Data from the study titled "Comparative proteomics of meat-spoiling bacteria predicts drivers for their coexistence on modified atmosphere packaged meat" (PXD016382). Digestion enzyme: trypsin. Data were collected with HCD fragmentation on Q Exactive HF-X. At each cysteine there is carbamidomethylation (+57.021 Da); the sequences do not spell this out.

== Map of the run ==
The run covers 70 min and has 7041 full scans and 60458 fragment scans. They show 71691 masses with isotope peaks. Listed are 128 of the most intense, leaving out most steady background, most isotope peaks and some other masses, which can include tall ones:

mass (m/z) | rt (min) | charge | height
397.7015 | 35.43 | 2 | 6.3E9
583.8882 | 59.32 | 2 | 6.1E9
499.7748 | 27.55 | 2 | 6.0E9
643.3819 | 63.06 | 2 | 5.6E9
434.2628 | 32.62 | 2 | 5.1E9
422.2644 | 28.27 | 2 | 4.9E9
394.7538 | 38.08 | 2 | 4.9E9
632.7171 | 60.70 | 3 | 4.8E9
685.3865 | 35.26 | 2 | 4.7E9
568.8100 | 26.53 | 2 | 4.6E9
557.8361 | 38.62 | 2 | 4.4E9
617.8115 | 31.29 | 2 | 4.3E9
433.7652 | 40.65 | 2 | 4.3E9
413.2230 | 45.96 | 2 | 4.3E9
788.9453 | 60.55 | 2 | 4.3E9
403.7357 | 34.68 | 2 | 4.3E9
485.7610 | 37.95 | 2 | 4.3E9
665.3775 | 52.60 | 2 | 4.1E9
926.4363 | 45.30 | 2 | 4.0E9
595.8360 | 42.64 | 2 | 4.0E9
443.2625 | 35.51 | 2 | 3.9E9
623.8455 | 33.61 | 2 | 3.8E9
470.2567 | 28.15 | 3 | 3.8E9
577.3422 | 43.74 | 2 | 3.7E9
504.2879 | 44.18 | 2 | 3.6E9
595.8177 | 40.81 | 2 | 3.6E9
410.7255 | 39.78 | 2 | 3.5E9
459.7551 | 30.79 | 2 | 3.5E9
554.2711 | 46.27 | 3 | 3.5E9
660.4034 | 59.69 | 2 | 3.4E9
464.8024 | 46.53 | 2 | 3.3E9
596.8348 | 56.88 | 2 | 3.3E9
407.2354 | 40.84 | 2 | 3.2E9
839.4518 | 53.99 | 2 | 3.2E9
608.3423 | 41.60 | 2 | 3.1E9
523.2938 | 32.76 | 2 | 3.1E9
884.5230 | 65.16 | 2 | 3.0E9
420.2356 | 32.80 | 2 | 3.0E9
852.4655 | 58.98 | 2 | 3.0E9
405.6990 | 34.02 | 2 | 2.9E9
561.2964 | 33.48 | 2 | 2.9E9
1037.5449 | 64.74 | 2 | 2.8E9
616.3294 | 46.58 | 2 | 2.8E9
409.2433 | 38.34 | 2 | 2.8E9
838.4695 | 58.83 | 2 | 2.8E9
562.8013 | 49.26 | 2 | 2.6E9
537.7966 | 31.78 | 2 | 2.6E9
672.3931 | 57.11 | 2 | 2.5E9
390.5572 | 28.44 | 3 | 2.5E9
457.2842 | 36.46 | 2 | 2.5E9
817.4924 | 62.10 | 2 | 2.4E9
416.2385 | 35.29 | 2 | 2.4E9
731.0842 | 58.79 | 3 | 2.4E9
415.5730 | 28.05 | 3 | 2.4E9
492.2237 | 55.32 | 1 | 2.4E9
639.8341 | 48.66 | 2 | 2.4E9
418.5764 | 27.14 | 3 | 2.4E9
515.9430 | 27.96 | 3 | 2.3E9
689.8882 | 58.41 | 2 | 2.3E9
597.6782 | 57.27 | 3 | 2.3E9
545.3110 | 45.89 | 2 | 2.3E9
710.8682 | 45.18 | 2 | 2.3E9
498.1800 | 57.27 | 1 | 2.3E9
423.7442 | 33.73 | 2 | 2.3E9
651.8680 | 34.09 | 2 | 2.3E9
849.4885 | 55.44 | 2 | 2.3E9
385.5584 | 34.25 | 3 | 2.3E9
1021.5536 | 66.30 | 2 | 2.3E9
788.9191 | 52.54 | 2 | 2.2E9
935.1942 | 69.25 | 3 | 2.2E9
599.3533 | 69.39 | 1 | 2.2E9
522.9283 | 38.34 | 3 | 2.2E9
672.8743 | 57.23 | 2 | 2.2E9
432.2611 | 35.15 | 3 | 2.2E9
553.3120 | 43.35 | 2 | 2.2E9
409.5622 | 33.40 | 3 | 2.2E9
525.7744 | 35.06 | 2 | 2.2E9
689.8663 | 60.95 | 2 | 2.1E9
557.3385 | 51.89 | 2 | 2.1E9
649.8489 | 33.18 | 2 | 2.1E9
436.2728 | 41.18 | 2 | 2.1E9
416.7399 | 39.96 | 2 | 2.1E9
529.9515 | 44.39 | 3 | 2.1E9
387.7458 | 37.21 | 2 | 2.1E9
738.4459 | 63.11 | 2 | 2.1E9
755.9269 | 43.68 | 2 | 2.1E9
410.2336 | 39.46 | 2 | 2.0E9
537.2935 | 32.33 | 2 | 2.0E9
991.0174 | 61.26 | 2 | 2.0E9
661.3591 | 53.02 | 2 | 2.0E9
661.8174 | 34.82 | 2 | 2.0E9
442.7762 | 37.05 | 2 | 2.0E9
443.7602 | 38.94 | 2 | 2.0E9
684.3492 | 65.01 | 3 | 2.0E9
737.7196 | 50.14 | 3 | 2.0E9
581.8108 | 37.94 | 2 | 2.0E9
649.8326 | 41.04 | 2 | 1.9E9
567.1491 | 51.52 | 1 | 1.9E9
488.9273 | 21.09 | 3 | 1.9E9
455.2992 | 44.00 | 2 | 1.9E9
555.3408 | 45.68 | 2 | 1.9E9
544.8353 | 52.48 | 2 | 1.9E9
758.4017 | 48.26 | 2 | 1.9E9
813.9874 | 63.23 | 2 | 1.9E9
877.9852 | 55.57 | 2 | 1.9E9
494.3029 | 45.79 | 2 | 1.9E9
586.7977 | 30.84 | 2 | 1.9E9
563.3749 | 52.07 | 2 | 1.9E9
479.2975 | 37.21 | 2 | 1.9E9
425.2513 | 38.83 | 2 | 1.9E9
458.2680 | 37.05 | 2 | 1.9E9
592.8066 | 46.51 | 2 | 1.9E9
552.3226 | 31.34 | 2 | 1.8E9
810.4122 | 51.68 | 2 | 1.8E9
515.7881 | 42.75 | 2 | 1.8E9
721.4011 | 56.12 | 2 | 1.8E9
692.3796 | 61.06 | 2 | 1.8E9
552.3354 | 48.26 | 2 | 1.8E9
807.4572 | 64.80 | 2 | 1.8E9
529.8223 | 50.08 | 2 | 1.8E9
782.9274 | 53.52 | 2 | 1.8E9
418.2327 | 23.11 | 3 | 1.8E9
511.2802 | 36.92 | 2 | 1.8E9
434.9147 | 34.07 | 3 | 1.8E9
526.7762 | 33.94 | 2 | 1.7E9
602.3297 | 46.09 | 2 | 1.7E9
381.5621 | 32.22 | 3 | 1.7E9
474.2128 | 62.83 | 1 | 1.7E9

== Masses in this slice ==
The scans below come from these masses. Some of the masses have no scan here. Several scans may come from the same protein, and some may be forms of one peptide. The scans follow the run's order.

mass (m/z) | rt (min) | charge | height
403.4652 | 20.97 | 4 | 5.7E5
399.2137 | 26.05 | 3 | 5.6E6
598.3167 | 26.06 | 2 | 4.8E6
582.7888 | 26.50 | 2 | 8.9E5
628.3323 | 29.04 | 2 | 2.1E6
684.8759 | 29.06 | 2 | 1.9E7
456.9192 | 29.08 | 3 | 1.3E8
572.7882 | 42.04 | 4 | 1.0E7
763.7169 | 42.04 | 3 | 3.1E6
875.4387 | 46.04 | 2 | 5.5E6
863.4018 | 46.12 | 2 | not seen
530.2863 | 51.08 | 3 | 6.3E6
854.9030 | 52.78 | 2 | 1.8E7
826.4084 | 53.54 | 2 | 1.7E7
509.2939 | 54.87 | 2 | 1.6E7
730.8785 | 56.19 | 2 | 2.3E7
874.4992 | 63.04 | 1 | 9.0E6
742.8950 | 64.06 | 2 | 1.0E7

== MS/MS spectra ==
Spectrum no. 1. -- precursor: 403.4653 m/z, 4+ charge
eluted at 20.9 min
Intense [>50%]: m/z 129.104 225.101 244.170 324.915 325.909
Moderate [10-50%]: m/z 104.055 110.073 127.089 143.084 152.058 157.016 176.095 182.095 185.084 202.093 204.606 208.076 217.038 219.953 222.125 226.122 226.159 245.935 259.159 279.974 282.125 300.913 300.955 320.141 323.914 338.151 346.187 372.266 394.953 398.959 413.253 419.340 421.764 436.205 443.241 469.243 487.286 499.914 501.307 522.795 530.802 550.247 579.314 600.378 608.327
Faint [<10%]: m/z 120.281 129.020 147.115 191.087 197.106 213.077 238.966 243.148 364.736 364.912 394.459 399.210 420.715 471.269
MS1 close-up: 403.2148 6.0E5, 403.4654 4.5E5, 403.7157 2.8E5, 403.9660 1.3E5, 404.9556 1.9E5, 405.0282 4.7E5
Match: SHGPGNSMNKVEKPK at M+1
Chance of being right: 99%
Competing matches: n/a
Fragment assignments: 147.12 [y1]; 244.17 [y2]; 372.27 [y3]; 501.31 [y4]; 600.38 [y5]; 364.74 [y6^2]; 421.76 [y7^2]; 487.29 [y8^2]; 530.80 [y9^2]; 225.10 [b2]; 282.13 [b3]; 436.21 [b5]; 550.25 [b6]; 129.10 [y1-H2O]; 226.16 [y2-H2O]; 413.25 [y7-NH3^2]; 579.31 [y10-NH3^2]; 197.11 [a2]; 398.96 [precursor-NH3^4]; 104.06 [imm. M]; 110.07 [imm. H]; 399.21 [precursor-NH3^4 isotope]

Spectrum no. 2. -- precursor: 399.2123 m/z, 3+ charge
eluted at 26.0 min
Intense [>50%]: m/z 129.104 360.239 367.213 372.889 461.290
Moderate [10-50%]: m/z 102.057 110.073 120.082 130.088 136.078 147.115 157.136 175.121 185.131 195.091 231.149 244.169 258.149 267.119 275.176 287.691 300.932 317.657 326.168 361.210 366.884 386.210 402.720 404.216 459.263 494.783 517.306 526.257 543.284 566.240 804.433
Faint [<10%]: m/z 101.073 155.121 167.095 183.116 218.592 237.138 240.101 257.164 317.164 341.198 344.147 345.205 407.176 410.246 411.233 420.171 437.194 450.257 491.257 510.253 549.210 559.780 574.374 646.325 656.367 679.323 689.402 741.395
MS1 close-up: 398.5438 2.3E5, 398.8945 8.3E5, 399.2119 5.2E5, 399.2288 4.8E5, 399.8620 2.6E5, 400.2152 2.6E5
Match: GNHQELIEQK
Chance of being right: 99%
Competing matches: n/a
Fragment assignments: 147.12 [y1]; 275.18 [y2]; 404.22 [y3]; 517.31 [y4]; 437.19 [b4]; 566.24 [b5]; 679.32 [b6]; 129.10 [y1-H2O]; 130.09 [y1-NH3]; 257.16 [y2-H2O]; 258.15 [y2-NH3]; 386.21 [y3-H2O]; 420.17 [b4-NH3]; 549.21 [b5-NH3]; 101.07 [imm. Q]; 102.06 [imm. E]; 110.07 [imm. H]

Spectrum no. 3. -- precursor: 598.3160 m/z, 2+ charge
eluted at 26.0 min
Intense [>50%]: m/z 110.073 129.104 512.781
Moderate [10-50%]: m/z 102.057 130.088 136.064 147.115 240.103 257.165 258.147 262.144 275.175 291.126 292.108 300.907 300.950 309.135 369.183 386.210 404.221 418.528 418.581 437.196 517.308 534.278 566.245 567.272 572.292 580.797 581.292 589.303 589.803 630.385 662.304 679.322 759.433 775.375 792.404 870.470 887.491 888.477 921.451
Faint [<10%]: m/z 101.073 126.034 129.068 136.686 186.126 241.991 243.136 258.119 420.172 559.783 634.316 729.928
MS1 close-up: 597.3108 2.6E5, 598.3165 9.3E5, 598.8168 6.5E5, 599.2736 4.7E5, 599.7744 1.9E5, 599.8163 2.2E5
The same neutral mass as scan 2, in a different charge state and at about the same time. Shared peaks include that scan's b4, b5, b6, y1, y2, y3 and y4.
Match: GNHQELIEQK
Chance of being right: 99%
Competing matches: n/a
Fragment assignments: 147.12 [y1]; 275.18 [y2]; 404.22 [y3]; 517.31 [y4]; 630.39 [y5]; 759.43 [y6]; 887.49 [y7]; 512.78 [y8^2]; 309.14 [b3]; 437.20 [b4]; 566.25 [b5]; 679.32 [b6]; 792.40 [b7]; 921.45 [b8]; 129.10 [y1-H2O]; 130.09 [y1-NH3]; 257.17 [y2-H2O]; 258.15 [y2-NH3]; 386.21 [y3-H2O]; 870.47 [y7-NH3]; 291.13 [b3-H2O]; 292.11 [b3-NH3]; 420.17 [b4-NH3]; 662.30 [b6-NH3]; 775.38 [b7-NH3]; 589.30 [precursor-H2O^2]; 589.80 [precursor-NH3^2]; 243.14 [int EL]; 101.07 [imm. Q]; 102.06 [imm. E]; 110.07 [imm. H]

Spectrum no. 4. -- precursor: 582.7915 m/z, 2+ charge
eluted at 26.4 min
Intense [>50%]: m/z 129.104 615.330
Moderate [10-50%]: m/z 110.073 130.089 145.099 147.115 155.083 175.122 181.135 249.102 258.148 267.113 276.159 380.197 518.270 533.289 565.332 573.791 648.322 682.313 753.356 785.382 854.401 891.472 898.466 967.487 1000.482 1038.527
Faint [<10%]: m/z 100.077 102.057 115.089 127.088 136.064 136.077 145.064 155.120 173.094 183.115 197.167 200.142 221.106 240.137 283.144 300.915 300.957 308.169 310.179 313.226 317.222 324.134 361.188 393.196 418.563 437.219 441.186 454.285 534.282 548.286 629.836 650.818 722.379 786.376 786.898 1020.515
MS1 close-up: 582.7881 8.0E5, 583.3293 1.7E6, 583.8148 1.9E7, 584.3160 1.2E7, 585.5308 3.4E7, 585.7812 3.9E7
Match: EHIHDMAGVR
Chance of being right: 99%
Competing matches: n/a
Fragment assignments: 175.12 [y1]; 533.29 [y5]; 648.32 [y6]; 785.38 [y7]; 393.20 [y7^2]; 898.47 [y8]; 518.27 [y9^2]; 267.11 [b2]; 380.20 [b3]; 249.10 [b2-H2O]; 102.06 [a1]; 573.79 [precursor-H2O^2]; 110.07 [imm. H]

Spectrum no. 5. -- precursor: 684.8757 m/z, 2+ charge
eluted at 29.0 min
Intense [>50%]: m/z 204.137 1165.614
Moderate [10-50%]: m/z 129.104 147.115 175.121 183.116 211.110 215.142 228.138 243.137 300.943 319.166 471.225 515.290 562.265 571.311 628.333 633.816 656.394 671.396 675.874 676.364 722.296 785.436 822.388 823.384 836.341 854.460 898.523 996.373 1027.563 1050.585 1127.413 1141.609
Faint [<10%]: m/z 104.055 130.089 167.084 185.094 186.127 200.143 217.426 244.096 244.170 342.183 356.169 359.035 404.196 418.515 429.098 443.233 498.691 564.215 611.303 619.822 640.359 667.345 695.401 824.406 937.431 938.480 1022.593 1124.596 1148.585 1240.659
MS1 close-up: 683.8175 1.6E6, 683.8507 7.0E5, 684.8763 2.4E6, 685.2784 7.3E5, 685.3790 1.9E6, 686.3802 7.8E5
Match: LNNELNRPVDGK
Chance of being right: 99%
Competing matches: n/a
Fragment assignments: 147.12 [y1]; 204.14 [y2]; 319.17 [y3]; 515.29 [y5]; 671.40 [y6]; 785.44 [y7]; 898.52 [y8]; 1027.56 [y9]; 1141.61 [y10]; 571.31 [y10^2]; 628.33 [y11^2]; 228.14 [b2]; 342.18 [b3]; 471.23 [b4]; 854.46 [b7]; 1050.59 [b9]; 1165.61 [b10]; 129.10 [y1-H2O]; 130.09 [y1-NH3]; 186.13 [y2-H2O]; 1124.60 [y10-NH3]; 619.82 [y11-NH3^2]; 211.11 [b2-NH3]; 1148.59 [b10-NH3]; 200.14 [a2]; 443.23 [a4]; 1022.59 [a9]; 675.87 [precursor-H2O^2]; 676.36 [precursor-NH3^2]; 215.14 [int EL-CO]; 243.14 [int EL]; 244.10 [int NE]

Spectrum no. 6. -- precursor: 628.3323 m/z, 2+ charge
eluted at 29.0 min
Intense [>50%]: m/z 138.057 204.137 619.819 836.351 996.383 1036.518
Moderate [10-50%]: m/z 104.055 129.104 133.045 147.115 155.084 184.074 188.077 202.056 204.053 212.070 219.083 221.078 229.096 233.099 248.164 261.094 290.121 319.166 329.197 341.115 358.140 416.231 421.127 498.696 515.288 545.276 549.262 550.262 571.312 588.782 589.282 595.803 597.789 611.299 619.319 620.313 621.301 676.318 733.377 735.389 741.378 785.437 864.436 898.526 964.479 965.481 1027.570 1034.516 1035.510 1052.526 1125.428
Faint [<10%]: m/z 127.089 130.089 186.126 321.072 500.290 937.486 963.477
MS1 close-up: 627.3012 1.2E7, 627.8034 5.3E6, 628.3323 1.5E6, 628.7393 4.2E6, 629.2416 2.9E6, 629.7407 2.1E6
Against scan 5, the neutral mass is about 113.09 Da lighter. The two peak together, so the shorter may have broken off the longer in the ion source. Shared peaks include scan 5's y1, y2, y3, y5, y7, y8, y9 and y10^2. Moved by the same mass: that scan's b3 to 229.10 (b2 here), b4 to 358.14 (b3 here), b7 to 741.38 (b6 here), b10 to 1052.53 (b9 here).
Match: NNELNRPVDGK
Chance of being right: 99%
Competing matches: n/a
Fragment assignments: 147.12 [y1]; 204.14 [y2]; 319.17 [y3]; 515.29 [y5]; 785.44 [y7]; 898.53 [y8]; 1027.57 [y9]; 571.31 [y10^2]; 229.10 [b2]; 358.14 [b3]; 741.38 [b6]; 1052.53 [b9]; 129.10 [y1-H2O]; 130.09 [y1-NH3]; 186.13 [y2-H2O]; 212.07 [b2-NH3]; 341.12 [b3-NH3]; 1034.52 [b9-H2O]; 1035.51 [b9-NH3]; 619.32 [precursor-H2O^2]; 619.82 [precursor-NH3^2]

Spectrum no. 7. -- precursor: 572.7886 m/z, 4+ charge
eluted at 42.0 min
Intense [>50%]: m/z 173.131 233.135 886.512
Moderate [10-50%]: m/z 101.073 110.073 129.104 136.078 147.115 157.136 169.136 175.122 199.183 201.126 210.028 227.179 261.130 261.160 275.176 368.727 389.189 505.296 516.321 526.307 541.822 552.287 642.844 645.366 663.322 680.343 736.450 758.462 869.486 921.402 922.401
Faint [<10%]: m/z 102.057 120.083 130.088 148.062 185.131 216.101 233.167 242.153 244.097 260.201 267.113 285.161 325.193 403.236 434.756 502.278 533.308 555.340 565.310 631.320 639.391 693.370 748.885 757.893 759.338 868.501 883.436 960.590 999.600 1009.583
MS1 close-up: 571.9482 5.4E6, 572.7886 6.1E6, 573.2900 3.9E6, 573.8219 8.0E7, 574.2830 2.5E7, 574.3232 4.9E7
Match: ILNEECQHLDEGNPIEHIK
Chance of being right: 90%
Competing matches: n/a
Fragment assignments: 147.12 [y1]; 260.20 [y2]; 526.31 [y4]; 639.39 [y5]; 736.45 [y6]; 368.73 [y6^2]; 227.18 [b2]; 759.34 [b6]; 129.10 [y1-H2O]; 130.09 [y1-NH3]; 199.18 [a2]; 101.07 [imm. Q]; 102.06 [imm. E]; 110.07 [imm. H]

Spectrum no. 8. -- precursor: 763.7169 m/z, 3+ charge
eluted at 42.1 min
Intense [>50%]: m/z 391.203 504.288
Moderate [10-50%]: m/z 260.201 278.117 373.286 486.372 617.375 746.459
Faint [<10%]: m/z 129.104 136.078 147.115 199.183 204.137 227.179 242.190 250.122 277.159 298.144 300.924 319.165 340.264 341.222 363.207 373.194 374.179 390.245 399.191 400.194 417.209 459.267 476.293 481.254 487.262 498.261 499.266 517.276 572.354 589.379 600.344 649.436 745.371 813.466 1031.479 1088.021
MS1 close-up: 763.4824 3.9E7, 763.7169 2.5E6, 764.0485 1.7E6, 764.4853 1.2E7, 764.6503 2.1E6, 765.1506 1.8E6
Match: ILNEECQHLDEGNPIEHIK at M+1
Chance of being right: 80%
Competing matches: n/a
Fragment assignments: 147.12 [y1]; 260.20 [y2]; 1031.48 [y17^2]; 1088.02 [y18^2]; 227.18 [b2]; 341.22 [b3]; 129.10 [y1-H2O]; 242.19 [y2-H2O]; 199.18 [a2]

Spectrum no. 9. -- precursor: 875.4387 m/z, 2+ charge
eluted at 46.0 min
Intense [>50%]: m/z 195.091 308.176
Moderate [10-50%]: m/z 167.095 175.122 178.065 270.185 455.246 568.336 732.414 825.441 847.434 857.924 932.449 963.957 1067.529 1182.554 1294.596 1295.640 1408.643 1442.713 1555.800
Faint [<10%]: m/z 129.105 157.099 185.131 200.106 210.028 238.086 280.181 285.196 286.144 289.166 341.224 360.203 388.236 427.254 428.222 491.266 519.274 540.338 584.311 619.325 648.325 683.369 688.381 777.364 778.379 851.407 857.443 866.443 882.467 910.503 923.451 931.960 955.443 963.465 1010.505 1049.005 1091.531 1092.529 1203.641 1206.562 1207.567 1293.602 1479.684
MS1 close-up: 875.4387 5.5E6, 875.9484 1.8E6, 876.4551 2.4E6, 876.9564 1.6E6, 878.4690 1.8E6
Match: GHIFIDGYDIQSQTR
Chance of being right: 90%
Competing matches: n/a
Fragment assignments: 175.12 [y1]; 491.27 [y4]; 619.33 [y5]; 732.41 [y6]; 847.43 [y7]; 1010.51 [y8]; 1067.53 [y9]; 1182.55 [y10]; 1295.64 [y11]; 648.33 [y11^2]; 1442.71 [y12]; 1555.80 [y13]; 195.09 [b2]; 308.18 [b3]; 455.25 [b4]; 568.34 [b5]; 167.10 [a2]; 280.18 [a3]; 427.25 [a4]; 540.34 [a5]; 866.44 [precursor-H2O^2]; 286.14 [int IDG]
Apparently also in the isolation window: GVIANSDQSVEEMVNR, 2+, precursor 874.43. Ions: 157.10 [b2]; 270.19 [b3]; 289.17 [y2]; 341.22 [b4]; 388.24 [y3]; 777.36 [y6]; 963.47 [y8]; 1091.53 [y9]; 1206.56 [y10]

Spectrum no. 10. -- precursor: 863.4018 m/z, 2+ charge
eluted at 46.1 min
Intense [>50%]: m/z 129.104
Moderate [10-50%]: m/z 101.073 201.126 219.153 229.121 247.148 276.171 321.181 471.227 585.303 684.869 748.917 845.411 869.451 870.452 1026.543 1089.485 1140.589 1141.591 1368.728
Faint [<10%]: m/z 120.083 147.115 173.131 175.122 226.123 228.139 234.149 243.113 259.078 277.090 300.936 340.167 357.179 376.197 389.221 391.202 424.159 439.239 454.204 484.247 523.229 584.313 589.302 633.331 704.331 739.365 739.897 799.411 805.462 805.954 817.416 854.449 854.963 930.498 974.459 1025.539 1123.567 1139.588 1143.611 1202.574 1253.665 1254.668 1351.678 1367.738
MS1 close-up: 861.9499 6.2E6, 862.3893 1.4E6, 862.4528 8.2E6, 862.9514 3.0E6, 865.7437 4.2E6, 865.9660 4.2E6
Match: VFEM(ox)LDEPDEIDTR at M+1
Chance of being right: 99%
Competing matches: n/a
Fragment assignments: 175.12 [y1]; 276.17 [y2]; 391.20 [y3]; 633.33 [y5]; 845.41 [y7]; 974.46 [y8]; 1089.49 [y9]; 1202.57 [y10]; 247.15 [b2]; 376.20 [b3]; 523.23 [b4]; 219.15 [a2]; 120.08 [imm. F]

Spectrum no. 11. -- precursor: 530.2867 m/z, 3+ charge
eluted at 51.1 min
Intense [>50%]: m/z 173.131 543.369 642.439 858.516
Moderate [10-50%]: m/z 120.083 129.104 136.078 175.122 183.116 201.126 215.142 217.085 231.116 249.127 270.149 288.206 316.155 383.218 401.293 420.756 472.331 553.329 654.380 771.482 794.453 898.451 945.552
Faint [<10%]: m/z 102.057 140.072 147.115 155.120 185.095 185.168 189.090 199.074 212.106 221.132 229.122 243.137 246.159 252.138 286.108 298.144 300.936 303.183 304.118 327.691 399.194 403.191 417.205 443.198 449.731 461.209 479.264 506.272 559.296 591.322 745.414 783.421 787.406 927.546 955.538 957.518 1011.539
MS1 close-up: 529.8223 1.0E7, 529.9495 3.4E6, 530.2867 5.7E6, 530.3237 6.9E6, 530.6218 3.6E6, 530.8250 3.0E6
Match: QTFTVIDETGIHAR at M+1
Chance of being right: 90%
Competing matches: n/a
Fragment assignments: 175.12 [y1]; 246.16 [y2]; 383.22 [y3]; 553.33 [y5]; 654.38 [y6]; 327.69 [y6^2]; 783.42 [y7]; 898.45 [y8]; 449.73 [y8^2]; 1011.54 [y9]; 506.27 [y9^2]; 212.11 [b2-H2O]; 461.21 [b4-NH3]; 559.30 [b5-H2O]; 787.41 [b7-H2O]; 102.06 [imm. E]; 120.08 [imm. F]
Apparently also in the isolation window: LSSEVAAILR, 2+, precursor 529.82. Ions: 201.13 [b2]; 288.21 [y2]; 401.29 [y3]; 417.21 [b4]; 472.33 [y4]; 543.37 [y5]; 642.44 [y6]; 771.48 [y7]; 858.52 [y8]; 945.55 [y9]

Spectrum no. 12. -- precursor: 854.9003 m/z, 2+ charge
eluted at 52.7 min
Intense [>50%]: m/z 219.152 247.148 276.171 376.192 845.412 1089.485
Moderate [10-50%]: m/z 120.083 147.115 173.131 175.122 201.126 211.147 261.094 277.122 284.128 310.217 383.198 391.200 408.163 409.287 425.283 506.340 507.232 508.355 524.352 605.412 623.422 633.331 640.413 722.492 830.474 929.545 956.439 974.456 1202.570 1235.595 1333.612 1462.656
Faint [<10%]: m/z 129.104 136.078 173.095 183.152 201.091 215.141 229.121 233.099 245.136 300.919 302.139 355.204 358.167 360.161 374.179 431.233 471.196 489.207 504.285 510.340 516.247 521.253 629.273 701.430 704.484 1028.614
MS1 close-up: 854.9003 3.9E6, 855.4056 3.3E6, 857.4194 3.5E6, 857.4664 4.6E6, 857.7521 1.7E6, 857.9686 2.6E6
Match: VFEMLDEPDEIDTR
Chance of being right: 99%
Competing matches: n/a
Fragment assignments: 175.12 [y1]; 276.17 [y2]; 391.20 [y3]; 504.29 [y4]; 633.33 [y5]; 845.41 [y7]; 974.46 [y8]; 1089.49 [y9]; 1202.57 [y10]; 1333.61 [y11]; 1462.66 [y12]; 247.15 [b2]; 376.19 [b3]; 507.23 [b4]; 956.44 [y8-H2O]; 219.15 [a2]; 201.13 [int LD-CO]; 229.12 [int LD]; 233.10 [int EM-CO]; 245.14 [int ML]; 261.09 [int EM]; 277.12 [int FE]; 358.17 [int LDE]; 360.16 [int MLD]; 374.18 [int EML]; 408.16 [int FEM]; 489.21 [int EMLD]; 521.25 [int FEML]; 120.08 [imm. F]

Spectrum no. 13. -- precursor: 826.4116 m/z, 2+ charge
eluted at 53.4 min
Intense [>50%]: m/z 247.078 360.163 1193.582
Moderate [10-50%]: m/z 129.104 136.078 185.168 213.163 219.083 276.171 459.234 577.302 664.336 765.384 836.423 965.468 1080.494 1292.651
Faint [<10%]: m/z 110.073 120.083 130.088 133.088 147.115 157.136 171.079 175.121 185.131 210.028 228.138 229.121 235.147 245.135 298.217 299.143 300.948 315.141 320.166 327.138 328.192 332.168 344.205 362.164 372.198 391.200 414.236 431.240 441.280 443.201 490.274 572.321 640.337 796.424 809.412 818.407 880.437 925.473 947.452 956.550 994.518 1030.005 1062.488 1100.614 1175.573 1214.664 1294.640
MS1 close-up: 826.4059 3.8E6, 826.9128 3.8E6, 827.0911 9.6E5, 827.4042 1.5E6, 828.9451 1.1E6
Match: DMLVLDEATSSVDTR
Chance of being right: 99%
Competing matches: n/a
Fragment assignments: 175.12 [y1]; 276.17 [y2]; 391.20 [y3]; 490.27 [y4]; 577.30 [y5]; 664.34 [y6]; 765.38 [y7]; 836.42 [y8]; 965.47 [y9]; 1080.49 [y10]; 1193.58 [y11]; 1292.65 [y12]; 247.08 [b2]; 360.16 [b3]; 459.23 [b4]; 572.32 [b5]; 818.41 [y8-H2O]; 947.45 [y9-H2O]; 1062.49 [y10-H2O]; 1175.57 [y11-H2O]; 219.08 [a2]; 332.17 [a3]; 431.24 [a4]; 185.17 [int LV-CO]; 213.16 [int LV]; 229.12 [int LD]; 245.14 [int ML]; 328.19 [int VLD]; 344.21 [int MLV]; 441.28 [int LVLD]

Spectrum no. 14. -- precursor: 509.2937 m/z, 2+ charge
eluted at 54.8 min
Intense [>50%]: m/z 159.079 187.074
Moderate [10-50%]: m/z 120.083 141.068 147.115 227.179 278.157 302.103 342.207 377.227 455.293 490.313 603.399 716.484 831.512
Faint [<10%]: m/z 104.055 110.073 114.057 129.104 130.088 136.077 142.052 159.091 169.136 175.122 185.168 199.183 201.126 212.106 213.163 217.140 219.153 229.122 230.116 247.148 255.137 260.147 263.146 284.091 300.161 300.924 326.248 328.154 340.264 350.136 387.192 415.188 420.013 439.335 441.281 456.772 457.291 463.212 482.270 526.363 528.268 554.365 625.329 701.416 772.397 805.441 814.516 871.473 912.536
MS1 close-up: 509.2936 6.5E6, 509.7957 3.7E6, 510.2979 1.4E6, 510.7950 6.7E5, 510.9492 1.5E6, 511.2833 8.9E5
Match: DADLILVMK
Chance of being right: 99%
Competing matches: n/a
Fragment assignments: 147.12 [y1]; 278.16 [y2]; 377.23 [y3]; 490.31 [y4]; 603.40 [y5]; 716.48 [y6]; 831.51 [y7]; 187.07 [b2]; 302.10 [b3]; 415.19 [b4]; 528.27 [b5]; 871.47 [b8]; 129.10 [y1-H2O]; 130.09 [y1-NH3]; 260.15 [y2-H2O]; 284.09 [b3-H2O]; 159.08 [a2]; 387.19 [a4]; 185.17 [int LV-CO]; 199.18 [int LI-CO]; 201.13 [int DL-CO]; 213.16 [int LV]; 227.18 [int LI]; 229.12 [int DL]; 300.16 [int ADL]; 326.25 [int ILV]; 340.26 [int LIL]; 342.21 [int DLI]; 439.34 [int LILV]; 455.29 [int DLIL]; 457.29 [int ILVM]; 104.06 [imm. M]

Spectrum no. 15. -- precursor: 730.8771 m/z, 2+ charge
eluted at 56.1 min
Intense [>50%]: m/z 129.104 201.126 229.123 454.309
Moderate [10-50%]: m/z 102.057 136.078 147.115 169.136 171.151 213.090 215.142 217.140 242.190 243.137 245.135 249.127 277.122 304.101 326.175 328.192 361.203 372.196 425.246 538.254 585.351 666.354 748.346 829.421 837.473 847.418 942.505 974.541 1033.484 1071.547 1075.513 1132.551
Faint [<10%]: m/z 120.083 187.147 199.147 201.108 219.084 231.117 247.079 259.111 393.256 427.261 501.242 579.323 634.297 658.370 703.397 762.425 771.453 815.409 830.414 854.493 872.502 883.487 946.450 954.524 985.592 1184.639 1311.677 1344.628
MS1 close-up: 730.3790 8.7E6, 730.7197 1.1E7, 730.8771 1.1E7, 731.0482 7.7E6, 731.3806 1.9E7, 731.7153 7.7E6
Match: EFIELYSGEFVK
Chance of being right: 99%
Competing matches: n/a
Fragment assignments: 147.12 [y1]; 393.26 [y3]; 579.32 [y5]; 666.35 [y6]; 829.42 [y7]; 942.51 [y8]; 1071.55 [y9]; 1184.64 [y10]; 277.12 [b2]; 129.10 [y1-H2O]; 259.11 [b2-H2O]; 372.20 [b3-H2O]; 501.24 [b4-H2O]; 102.06 [a1]; 249.13 [a2]; 120.08 [imm. F]; 136.08 [imm. Y]
Apparently also in the isolation window: DIVVSMDDMPPLK, 2+, precursor 730.37. Ions: 229.12 [b2]; 328.19 [b3]; 427.26 [b4]; 454.31 [y4]; 585.35 [y5]; 815.41 [y7]; 946.45 [y8]; 1033.48 [y9]; 1132.55 [y10]

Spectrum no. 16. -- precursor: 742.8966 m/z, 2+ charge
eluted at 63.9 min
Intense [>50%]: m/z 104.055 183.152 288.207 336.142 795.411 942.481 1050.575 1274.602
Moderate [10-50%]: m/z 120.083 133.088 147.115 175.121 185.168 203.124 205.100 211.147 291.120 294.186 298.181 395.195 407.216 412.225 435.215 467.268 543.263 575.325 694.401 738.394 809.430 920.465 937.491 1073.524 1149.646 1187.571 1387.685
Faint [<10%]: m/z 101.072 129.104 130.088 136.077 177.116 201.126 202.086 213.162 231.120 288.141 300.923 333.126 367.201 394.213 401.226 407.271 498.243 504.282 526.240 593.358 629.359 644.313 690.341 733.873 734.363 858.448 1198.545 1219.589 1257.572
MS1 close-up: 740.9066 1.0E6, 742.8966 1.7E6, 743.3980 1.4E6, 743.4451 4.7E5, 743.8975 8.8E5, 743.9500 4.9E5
Match: FGMVLQDTWLFK
Chance of being right: 99%
Competing matches: n/a
Fragment assignments: 147.12 [y1]; 294.19 [y2]; 407.27 [y3]; 593.36 [y4]; 694.40 [y5]; 809.43 [y6]; 937.49 [y7]; 1050.58 [y8]; 1149.65 [y9]; 575.33 [y9^2]; 205.10 [b2]; 336.14 [b3]; 435.22 [b4]; 129.10 [y1-H2O]; 130.09 [y1-NH3]; 920.47 [y7-NH3]; 407.22 [a4]; 288.14 [int GMV]; 401.23 [int TWL]; 101.07 [imm. Q]; 104.06 [imm. M]; 120.08 [imm. F]

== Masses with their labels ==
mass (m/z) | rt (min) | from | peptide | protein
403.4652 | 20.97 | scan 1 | SHGPGNSMNKVEKPK at M+1 | ABC transporter ATP-binding protein (A0A1D2L2S1)
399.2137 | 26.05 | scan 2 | GNHQELIEQK | ABC transporter ATP-binding protein (A0A1D2L2S1)
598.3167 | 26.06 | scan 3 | GNHQELIEQK | ABC transporter ATP-binding protein (A0A1D2L2S1)
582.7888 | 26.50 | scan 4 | EHIHDMAGVR | relQ
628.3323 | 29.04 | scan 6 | NNELNRPVDGK | Ribonucleoside-diphosphate reductase (A0A1D2L5W9)
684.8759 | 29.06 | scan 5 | LNNELNRPVDGK | Ribonucleoside-diphosphate reductase (A0A1D2L5W9)
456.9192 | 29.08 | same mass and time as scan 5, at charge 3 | LNNELNRPVDGK | Ribonucleoside-diphosphate reductase (A0A1D2L5W9)
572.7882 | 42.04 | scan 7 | ILNEECQHLDEGNPIEHIK | relQ
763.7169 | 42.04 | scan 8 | ILNEECQHLDEGNPIEHIK at M+1 (uncertain) | relQ, if the peptide is right
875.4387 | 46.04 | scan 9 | GHIFIDGYDIQSQTR | ABC transporter ATP-binding protein (A0A1D2L2S1)
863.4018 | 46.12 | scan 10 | VFEM(ox)LDEPDEIDTR at M+1 | ABC transporter ATP-binding protein (A0A1D2L2S1)
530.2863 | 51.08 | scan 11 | QTFTVIDETGIHAR at M+1 | ptsH
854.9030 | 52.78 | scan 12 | VFEMLDEPDEIDTR | ABC transporter ATP-binding protein (A0A1D2L2S1)
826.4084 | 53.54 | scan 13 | DMLVLDEATSSVDTR | ABC transporter ATP-binding protein (A0A1D2L2S1)
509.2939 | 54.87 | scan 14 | DADLILVMK | ABC transporter ATP-binding protein (A0A1D2L2S1)
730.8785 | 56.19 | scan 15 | EFIELYSGEFVK | Ribonucleoside-diphosphate reductase (A0A1D2L5W9)
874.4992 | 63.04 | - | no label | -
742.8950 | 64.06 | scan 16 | FGMVLQDTWLFK | ABC transporter ATP-binding protein (A0A1D2L2S1)

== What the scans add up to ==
- Scans 1, 2, 3, 9, 10, 12, 13, 14 and 16: 7 peptides of ABC transporter ATP-binding protein (BTBSAS_160006, A0A1D2L2S1). These scans cover residues 2-16, 334-347, 417-431, 438-449, 518-532, 562-570 and 578-587 of its 602 residues.
- Scans 4 and 7: 2 peptides of (P)ppGpp synthetase (relQ, A0A2X0Q2E7). These scans cover residues 33-51 and 78-87 of its 207 residues. Scan 8 may belong here too.
- Scans 5, 6 and 15: 3 peptides of Ribonucleoside-diphosphate reductase (CNY62_10775, A0A1D2L5W9). These scans cover residues 21-32 and 76-87 of its 726 residues.